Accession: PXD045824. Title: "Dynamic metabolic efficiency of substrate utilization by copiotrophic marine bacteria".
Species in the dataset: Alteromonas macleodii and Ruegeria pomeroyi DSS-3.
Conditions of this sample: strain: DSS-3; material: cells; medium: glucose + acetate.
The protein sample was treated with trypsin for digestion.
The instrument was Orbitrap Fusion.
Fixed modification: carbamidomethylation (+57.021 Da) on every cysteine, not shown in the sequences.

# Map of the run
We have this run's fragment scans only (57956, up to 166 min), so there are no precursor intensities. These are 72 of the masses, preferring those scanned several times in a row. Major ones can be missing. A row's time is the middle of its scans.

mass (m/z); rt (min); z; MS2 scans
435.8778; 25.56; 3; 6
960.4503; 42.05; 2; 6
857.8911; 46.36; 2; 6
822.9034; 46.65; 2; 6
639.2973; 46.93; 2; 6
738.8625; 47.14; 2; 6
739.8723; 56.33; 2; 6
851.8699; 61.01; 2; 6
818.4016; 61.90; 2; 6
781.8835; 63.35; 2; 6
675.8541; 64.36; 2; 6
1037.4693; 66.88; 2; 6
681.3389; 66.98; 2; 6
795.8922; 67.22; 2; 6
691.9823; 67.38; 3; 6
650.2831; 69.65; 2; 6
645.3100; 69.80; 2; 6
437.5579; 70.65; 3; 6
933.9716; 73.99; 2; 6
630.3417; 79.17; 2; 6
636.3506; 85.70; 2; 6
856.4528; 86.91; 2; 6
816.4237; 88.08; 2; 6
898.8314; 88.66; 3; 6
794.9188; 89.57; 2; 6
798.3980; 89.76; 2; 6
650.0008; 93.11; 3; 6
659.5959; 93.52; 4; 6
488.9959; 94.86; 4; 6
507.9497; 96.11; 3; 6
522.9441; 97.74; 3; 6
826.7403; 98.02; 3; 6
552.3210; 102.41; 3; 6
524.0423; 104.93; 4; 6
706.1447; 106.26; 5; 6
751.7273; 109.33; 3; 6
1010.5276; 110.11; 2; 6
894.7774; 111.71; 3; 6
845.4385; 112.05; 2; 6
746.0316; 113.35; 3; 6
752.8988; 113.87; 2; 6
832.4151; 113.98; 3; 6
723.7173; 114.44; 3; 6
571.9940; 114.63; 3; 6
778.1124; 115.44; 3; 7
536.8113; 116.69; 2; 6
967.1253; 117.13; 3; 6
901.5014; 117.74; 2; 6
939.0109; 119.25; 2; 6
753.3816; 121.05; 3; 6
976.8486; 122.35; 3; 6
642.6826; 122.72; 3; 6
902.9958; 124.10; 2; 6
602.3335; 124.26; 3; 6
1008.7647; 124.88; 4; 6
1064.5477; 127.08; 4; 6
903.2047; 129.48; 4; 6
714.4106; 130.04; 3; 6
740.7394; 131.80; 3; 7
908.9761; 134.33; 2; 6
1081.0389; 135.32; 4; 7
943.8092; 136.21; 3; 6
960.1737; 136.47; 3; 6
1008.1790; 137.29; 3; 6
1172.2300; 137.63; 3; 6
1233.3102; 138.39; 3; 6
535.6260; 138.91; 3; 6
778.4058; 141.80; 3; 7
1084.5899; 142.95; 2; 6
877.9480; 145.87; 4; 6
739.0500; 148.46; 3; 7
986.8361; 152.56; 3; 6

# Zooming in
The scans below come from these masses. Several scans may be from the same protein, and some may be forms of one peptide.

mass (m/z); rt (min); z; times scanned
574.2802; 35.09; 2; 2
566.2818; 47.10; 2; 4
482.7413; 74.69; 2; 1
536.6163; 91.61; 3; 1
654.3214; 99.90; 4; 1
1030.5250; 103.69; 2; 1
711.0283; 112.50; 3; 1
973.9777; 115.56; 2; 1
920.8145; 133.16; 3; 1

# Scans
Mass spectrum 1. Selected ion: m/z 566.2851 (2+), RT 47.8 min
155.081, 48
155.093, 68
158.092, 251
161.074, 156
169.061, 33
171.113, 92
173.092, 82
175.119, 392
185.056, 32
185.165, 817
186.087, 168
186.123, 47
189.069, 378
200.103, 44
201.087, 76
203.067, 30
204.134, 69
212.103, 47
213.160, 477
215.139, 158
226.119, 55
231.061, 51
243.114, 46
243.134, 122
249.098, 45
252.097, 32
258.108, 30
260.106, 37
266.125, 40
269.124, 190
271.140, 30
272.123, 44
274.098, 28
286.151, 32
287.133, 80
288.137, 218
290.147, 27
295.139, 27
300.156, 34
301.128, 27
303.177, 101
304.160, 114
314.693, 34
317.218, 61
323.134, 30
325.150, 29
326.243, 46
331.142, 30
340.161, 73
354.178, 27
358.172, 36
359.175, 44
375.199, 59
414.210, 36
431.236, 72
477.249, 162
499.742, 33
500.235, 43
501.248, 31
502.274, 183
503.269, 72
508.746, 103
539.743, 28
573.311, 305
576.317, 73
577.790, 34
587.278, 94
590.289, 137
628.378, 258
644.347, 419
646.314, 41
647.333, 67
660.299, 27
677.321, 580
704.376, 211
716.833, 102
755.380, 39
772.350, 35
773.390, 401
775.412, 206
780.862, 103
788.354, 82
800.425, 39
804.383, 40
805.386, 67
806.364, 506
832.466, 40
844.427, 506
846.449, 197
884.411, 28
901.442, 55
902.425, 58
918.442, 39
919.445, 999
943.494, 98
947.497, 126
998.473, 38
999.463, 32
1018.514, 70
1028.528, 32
Sequence: GMVAEAAAQGAR, good
From: Hydrolase, carbon-nitrogen family (SPO0069, Q5LWM4)
Annotated peaks: 175.119: y1 +R, 303.177: y3 +GA, 431.236: y4 +Q, 502.274: y5 +A, 573.311: y6 +A, 644.347: y7 +A, 773.390: y8 +E, 844.427: y9 +A, 943.494: y10 +V, 189.069: b2 +GM, 288.137: b3 +V, 359.175: b4 +A, 158.092: y1-NH3, 286.151: y3-NH3, 414.210: y4-NH3, 755.380: y8-H2O, 161.074: a2, 271.140: int(AAQ), 272.123: int(AEA), 300.156: int(VAE)
Probable co-eluting peptide: NATAAGAVCLGK, 2+, precursor 566.79. Ions: 186.087: b2, 204.134: y2, 287.133: b3, 317.218: y3, 358.172: b4, 477.249: y4, 576.317: y5, 704.376: y7, 775.412: y8, 846.449: y9, 947.497: y10

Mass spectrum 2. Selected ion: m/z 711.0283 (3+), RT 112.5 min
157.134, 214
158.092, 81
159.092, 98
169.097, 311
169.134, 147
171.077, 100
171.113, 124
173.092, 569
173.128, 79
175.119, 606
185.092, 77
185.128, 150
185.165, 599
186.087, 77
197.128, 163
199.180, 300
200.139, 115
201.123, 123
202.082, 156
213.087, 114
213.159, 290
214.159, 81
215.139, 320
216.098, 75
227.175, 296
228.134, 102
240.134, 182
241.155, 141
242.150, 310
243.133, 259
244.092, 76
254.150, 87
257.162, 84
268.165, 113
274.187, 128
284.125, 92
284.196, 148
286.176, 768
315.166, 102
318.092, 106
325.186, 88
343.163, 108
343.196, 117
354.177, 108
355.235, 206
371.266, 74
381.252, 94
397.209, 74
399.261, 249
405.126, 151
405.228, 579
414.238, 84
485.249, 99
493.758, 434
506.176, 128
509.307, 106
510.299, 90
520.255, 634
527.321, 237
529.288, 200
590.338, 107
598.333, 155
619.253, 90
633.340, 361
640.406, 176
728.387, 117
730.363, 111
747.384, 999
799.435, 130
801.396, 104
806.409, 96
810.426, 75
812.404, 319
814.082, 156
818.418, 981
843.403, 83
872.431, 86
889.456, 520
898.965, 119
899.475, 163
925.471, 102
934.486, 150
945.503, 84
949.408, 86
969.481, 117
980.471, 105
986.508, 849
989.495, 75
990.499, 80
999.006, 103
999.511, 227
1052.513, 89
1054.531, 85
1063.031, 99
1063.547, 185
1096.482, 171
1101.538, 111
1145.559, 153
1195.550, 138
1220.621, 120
Sequence: TALLQLTSSDDPAANLDMVR, firm
From: Hydrolase, carbon-nitrogen family (SPO0069, Q5LWM4)
Annotated peaks: 175.119: y1 +R, 274.187: y2 +V, 405.228: y3 +M, 520.255: y4 +D, 633.340: y5 +L, 747.384: y6 +N, 818.418: y7 +A, 889.456: y8 +A, 986.508: y9 +P, 493.758: y9++, 1101.538: y10 +D, 173.092: b2 +TA, 286.176: b3 +L, 399.261: b4 +L, 527.321: b5 +Q, 640.406: b6 +L, 1145.559: b11, 158.092: y1-NH3, 257.162: y2-NH3, 801.396: y7-NH3, 872.431: y8-NH3, 969.481: y9-NH3, 485.249: y9-NH3++, 268.165: b3-H2O, 381.252: b4-H2O, 509.307: b5-H2O, 371.266: a4, 157.134: int(AL-CO), 169.097: int(PA), 185.092: int(DP-CO), 185.128: int(AL), 186.087: int(AN), 197.128: int(LT-H2O), 199.180: int(LL-CO), 200.139: int(NL-CO), 213.087: int(DP), 215.139: int(LT), 227.175: int(LL), 228.134: int(NL), 240.134: int(PAA), 242.150: int(LQ), 284.125: int(DPA), 318.092: int(SDD), 325.186: int(QLT-H2O), 343.163: int(NLD), 343.196: int(QLT), 354.177: int(PAAN), 355.235: int(LLQ), 405.126: int(SSDD)

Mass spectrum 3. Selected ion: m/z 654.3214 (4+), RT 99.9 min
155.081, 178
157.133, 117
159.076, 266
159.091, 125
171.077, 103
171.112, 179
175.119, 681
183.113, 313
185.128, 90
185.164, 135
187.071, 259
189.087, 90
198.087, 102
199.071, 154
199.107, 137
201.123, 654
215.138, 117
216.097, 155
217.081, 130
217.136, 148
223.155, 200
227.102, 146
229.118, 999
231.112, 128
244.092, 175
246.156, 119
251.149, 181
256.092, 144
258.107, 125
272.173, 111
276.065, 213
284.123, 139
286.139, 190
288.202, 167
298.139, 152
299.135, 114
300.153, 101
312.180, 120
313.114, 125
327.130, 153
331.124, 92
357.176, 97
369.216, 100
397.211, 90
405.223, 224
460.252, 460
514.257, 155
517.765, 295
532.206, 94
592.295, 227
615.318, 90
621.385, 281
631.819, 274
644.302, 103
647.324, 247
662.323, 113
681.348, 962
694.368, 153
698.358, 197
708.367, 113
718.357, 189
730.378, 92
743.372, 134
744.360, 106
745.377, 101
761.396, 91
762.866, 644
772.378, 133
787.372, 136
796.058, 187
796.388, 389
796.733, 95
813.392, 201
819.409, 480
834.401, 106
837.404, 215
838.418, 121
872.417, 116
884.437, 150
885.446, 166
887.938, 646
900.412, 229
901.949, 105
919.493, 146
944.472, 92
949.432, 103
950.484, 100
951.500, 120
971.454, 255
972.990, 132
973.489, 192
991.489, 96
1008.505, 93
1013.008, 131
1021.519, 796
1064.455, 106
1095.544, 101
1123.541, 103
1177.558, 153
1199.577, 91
Sequence: IDAGSEPGIHIFDLDDTSVTEARR, firm
From: Hydrolase, carbon-nitrogen family (SPO0069, Q5LWM4)
Annotated peaks: 175.119: y1 +R, 919.493: y8, 460.252: y8++, 517.765: y9++ +D, 631.819: y11++ +LD, 762.866: y13++ +FD, 819.409: y14++ +I, 887.938: y15++ +H, 592.295: y15+++, 944.472: y16++ +I, 972.990: y17++ +G, 1021.519: y18++ +P, 681.348: y18+++, 772.378: y21+++ +GSE, 796.058: y22+++ +A, 834.401: y23+++ +D, 229.118: b2 +ID, 300.153: b3 +A, 357.176: b4 +G, 615.318: y5-NH3, 1013.008: y18-NH3++, 201.123: a2, 155.081: int(PG), 159.076: int(DA-CO), 171.077: int(TS-H2O), 171.112: int(GI), 187.071: int(DA), 189.087: int(TS), 198.087: int(AGS-H2O), 199.071: int(SE-H2O), 199.107: int(EP-CO), 216.097: int(AGS), 217.081: int(SE), 223.155: int(IH-CO), 227.102: int(EP), 244.092: int(DAG), 251.149: int(IH), 284.123: int(EPG), 331.124: int(DAGS), 397.211: int(EPGI), 405.223: int(PGIH), 796.388: y22+++ M+1, 973.489: y17++ M+1

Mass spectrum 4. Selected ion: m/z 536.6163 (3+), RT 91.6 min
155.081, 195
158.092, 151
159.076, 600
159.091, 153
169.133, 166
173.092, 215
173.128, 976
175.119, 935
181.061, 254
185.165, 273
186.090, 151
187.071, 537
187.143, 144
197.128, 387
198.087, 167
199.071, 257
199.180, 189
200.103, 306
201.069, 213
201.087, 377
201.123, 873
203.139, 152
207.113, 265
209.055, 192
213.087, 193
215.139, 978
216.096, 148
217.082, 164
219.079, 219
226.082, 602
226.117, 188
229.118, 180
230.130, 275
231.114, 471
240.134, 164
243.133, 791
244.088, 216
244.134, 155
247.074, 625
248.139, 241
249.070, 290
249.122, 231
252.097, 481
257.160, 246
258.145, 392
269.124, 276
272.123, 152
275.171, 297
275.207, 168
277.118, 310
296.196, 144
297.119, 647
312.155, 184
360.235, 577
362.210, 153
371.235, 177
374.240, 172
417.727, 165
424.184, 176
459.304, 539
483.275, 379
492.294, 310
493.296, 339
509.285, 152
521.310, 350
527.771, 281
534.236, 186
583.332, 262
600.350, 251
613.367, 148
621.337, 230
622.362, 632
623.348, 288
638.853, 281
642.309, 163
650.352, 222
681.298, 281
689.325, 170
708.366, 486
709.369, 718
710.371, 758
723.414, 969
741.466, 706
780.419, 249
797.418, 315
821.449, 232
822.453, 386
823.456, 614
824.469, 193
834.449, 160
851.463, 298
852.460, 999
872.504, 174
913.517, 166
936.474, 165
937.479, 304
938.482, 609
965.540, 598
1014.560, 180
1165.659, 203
Sequence: ENAQSLLETYVGKR, firm
From: Adenylate/guanylate cyclase (SPO3455, Q5LMV7)
Annotated peaks: 175.119: y1 +R, 360.235: y3 +GK, 459.304: y4 +V, 622.362: y5 +Y, 723.414: y6 +T, 362.210: y6++, 852.460: y7 +E, 965.540: y8 +L, 483.275: y8++, 1165.659: y10 +SL, 583.332: y10++, 158.092: y1-NH3, 834.449: y7-H2O, 417.727: y7-H2O++, 638.853: y11-NH3++, 226.082: b2-H2O, 297.119: b3-H2O, 708.366: b13-H2O++, 216.096: a2
Probable co-eluting peptide: QFFEFVQK, 2+, precursor 536.78. Ions: 275.171: y2, 374.240: y3, 521.310: y4, 650.352: y5, 797.418: y6

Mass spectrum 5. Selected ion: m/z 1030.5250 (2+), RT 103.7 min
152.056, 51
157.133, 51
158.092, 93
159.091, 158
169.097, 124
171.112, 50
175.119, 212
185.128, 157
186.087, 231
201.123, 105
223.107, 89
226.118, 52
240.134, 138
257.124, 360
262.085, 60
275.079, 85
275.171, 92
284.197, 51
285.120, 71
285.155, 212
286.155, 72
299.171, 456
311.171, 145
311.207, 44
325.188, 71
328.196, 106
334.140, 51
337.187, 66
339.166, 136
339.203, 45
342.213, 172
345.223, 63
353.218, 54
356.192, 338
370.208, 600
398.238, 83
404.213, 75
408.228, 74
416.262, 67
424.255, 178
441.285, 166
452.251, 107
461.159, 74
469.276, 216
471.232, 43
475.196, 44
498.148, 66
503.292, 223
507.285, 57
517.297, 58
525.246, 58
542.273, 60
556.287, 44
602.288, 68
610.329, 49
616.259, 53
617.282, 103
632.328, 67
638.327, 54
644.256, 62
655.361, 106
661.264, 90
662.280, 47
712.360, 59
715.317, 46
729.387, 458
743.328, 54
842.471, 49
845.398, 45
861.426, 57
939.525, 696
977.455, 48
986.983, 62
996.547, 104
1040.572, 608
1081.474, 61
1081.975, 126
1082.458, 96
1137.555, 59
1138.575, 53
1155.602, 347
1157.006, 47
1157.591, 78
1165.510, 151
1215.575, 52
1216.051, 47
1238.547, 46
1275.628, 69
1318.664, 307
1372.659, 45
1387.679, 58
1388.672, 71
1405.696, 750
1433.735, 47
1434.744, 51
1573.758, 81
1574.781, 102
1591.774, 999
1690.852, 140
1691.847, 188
Sequence: IANAVWSYDTPLPESAGIR, firm
From: Adenylate/guanylate cyclase (SPO3455, Q5LMV7)
Annotated peaks: 175.119: y1 +R, 345.223: y3 +GI, 416.262: y4 +A, 503.292: y5 +S, 729.387: y7 +PE, 842.471: y8 +L, 939.525: y9 +P, 1040.572: y10 +T, 1155.602: y11 +D, 1318.664: y12 +Y, 1405.696: y13 +S, 1591.774: y14 +W, 1690.852: y15 +V, 185.128: b2 +IA, 299.171: b3 +N, 370.208: b4 +A, 469.276: b5 +V, 655.361: b6 +W, 158.092: y1-NH3, 328.196: y3-NH3, 712.360: y7-NH3, 1138.575: y11-NH3, 1387.679: y13-H2O, 1388.672: y13-NH3, 1573.758: y14-H2O, 452.251: b5-NH3, 638.327: b6-NH3, 157.133: a2, 342.213: a4, 441.285: a5, 171.112: int(AV), 186.087: int(AN), 257.124: int(ANA), 285.155: int(NAV), 286.155: int(VW), 356.192: int(ANAV), 471.232: int(NAVW), 159.091: imm. W, 1691.847: y15 M+1

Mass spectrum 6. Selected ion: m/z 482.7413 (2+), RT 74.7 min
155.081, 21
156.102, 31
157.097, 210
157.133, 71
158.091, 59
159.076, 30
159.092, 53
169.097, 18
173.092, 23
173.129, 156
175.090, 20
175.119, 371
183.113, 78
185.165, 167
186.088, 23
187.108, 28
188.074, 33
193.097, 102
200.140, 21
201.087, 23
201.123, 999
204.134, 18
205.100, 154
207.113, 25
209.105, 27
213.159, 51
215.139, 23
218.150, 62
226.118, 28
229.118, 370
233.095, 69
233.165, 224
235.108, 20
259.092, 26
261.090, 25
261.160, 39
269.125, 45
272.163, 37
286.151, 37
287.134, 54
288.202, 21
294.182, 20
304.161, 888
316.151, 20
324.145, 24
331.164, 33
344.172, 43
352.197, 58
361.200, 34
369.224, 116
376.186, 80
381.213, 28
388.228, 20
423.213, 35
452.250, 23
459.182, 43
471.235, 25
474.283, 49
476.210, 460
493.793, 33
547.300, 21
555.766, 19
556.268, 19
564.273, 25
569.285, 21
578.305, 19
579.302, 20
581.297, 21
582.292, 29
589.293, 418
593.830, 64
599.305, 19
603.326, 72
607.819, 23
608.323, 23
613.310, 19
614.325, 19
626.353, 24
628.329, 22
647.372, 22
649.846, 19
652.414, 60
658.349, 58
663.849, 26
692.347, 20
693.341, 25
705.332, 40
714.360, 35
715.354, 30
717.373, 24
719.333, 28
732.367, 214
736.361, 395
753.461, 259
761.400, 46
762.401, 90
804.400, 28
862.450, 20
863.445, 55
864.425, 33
Sequence: DLFIGDER, firm
From: Adenylate/guanylate cyclase (SPO3455, Q5LMV7)
Annotated peaks: 175.119: y1 +R, 304.161: y2 +E, 476.210: y4 +GD, 589.293: y5 +I, 736.361: y6 +F, 229.118: b2 +DL, 376.186: b3 +F, 158.091: y1-NH3, 286.151: y2-H2O, 287.134: y2-NH3, 459.182: y4-NH3, 719.333: y6-NH3, 201.123: a2, 233.165: int(LF-CO), 261.160: int(LF)

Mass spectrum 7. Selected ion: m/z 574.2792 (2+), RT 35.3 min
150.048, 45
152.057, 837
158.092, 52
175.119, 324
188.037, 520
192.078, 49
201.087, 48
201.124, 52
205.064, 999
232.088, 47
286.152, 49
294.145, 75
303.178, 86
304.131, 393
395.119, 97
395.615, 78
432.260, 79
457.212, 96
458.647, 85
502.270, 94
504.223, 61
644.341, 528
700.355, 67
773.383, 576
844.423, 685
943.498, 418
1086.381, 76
Relative to scan 1, the neutral mass is about 15.99 Da heavier. Shared peaks include that scan's y1, y3, y5, y7, y8, y9 and y10. Moved by the same mass: scan 1's b2 to 205.064, b3 to 304.131.
Sequence: GM(ox)VAEAAAQGAR, firm
From: Hydrolase, carbon-nitrogen family (SPO0069, Q5LWM4)
Annotated peaks: 175.119: y1 +R, 303.178: y3 +GA, 502.270: y5 +AQ, 644.341: y7 +AA, 773.383: y8 +E, 844.423: y9 +A, 943.498: y10 +V, 205.064: b2 +GM(ox), 304.131: b3 +V, 158.092: y1-NH3, 286.152: y3-NH3, 201.087: int(AE)

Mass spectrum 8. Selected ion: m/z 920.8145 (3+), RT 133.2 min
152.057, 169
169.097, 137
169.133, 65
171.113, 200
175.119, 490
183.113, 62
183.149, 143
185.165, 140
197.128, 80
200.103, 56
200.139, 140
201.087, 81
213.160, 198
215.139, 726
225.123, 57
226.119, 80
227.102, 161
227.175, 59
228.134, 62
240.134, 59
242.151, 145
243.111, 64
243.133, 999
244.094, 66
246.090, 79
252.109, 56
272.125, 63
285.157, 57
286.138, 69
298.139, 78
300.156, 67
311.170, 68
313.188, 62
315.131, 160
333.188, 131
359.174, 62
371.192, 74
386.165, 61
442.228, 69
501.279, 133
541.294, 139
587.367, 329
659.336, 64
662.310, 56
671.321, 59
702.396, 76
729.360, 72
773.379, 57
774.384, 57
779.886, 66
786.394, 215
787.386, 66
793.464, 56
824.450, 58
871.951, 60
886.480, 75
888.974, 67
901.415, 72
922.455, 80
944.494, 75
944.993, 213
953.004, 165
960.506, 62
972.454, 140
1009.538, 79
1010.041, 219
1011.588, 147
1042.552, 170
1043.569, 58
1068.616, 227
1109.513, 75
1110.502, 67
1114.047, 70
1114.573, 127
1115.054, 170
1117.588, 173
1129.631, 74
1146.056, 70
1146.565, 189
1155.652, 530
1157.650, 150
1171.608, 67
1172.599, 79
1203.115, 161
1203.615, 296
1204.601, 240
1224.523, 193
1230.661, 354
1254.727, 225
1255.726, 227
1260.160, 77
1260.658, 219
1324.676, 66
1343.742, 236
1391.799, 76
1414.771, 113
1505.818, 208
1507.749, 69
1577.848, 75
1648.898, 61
Sequence: IELGDNTLQEAAGGHVSGPLVDWLLR, firm
From: Adenylate/guanylate cyclase (SPO3455, Q5LMV7)
Annotated peaks: 175.119: y1 +R, 587.367: y4 +WLL, 702.396: y5 +D, 1011.588: y8 +PLV, 1068.616: y9 +G, 1155.652: y10 +S, 1254.727: y11 +V, 1505.818: y14 +GGH, 824.450: y16++ +AA, 888.974: y17++ +E, 953.004: y18++ +Q, 1009.538: y19++ +L, 1203.115: y23++, 243.133: b2 +IE, 944.494: y18-NH3++, 225.123: b2-H2O, 215.139: a2, 200.103: int(AAG), 252.109: int(GGH), 272.125: int(EAA), 286.138: int(LGD), 300.156: int(ELG), 371.192: int(LQE), 442.228: int(LQEA), 1203.615: y23++ M+1, 1255.726: y11 M+1

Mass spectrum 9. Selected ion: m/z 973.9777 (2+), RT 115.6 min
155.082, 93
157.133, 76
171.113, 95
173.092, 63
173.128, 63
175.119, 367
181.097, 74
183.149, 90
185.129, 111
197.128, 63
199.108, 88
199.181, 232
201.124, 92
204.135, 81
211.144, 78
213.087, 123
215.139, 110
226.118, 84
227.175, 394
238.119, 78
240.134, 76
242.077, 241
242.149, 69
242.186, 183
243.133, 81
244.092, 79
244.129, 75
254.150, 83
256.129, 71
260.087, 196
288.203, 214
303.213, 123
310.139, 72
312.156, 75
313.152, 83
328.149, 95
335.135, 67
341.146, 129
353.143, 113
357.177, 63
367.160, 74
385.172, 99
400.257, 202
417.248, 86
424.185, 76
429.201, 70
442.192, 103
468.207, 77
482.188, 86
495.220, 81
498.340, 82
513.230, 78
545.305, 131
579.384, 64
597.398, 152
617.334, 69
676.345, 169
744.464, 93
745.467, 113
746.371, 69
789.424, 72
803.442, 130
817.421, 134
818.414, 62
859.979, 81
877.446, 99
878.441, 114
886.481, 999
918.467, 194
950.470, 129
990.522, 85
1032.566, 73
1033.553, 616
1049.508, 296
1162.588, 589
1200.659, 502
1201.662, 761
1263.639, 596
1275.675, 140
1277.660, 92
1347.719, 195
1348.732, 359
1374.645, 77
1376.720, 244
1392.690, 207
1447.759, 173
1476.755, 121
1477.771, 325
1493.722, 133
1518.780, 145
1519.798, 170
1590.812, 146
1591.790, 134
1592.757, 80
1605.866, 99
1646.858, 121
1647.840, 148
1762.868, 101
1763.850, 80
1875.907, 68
Sequence: LADGPTETEFPIMQELR, firm
From: Adenylate/guanylate cyclase (SPO3455, Q5LMV7)
Annotated peaks: 175.119: y1 +R, 288.203: y2 +L, 417.248: y3 +E, 545.305: y4 +Q, 676.345: y5 +M, 789.424: y6 +I, 886.481: y7 +P, 1033.553: y8 +F, 1162.588: y9 +E, 1263.639: y10 +T, 1392.690: y11 +E, 1493.722: y12 +T, 185.129: b2 +LA, 357.177: b4 +DG, 157.133: a2, 238.119: int(GPT-H2O), 244.092: int(ADG), 256.129: int(GPT), 310.139: int(PTE-H2O), 328.149: int(PTE), 341.146: int(ADGP), 385.172: int(GPTE), 429.201: int(PTET)

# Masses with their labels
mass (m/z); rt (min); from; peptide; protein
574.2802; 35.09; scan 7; GM(ox)VAEAAAQGAR; Hydrolase, carbon-nitrogen family (Q5LWM4)
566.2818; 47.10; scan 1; GMVAEAAAQGAR; Hydrolase, carbon-nitrogen family (Q5LWM4)
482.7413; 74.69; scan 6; DLFIGDER; Adenylate/guanylate cyclase (Q5LMV7)
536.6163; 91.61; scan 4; ENAQSLLETYVGKR; Adenylate/guanylate cyclase (Q5LMV7)
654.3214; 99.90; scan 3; IDAGSEPGIHIFDLDDTSVTEARR; Hydrolase, carbon-nitrogen family (Q5LWM4)
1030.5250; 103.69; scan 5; IANAVWSYDTPLPESAGIR; Adenylate/guanylate cyclase (Q5LMV7)
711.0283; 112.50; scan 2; TALLQLTSSDDPAANLDMVR; Hydrolase, carbon-nitrogen family (Q5LWM4)
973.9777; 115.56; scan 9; LADGPTETEFPIMQELR; Adenylate/guanylate cyclase (Q5LMV7)
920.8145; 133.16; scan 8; IELGDNTLQEAAGGHVSGPLVDWLLR; Adenylate/guanylate cyclase (Q5LMV7)

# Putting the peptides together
- Scans 1, 2, 3 and 7: 3 peptides of Hydrolase, carbon-nitrogen family (SPO0069, Q5LWM4). These scans cover residues 3-34 and 239-262 of its 276 residues.
- Scans 4, 5, 6, 8 and 9: 5 peptides of Adenylate/guanylate cyclase (SPO3455, Q5LMV7). These scans cover residues 81-107, 120-145, 233-249 and 307-320 of its 525 residues.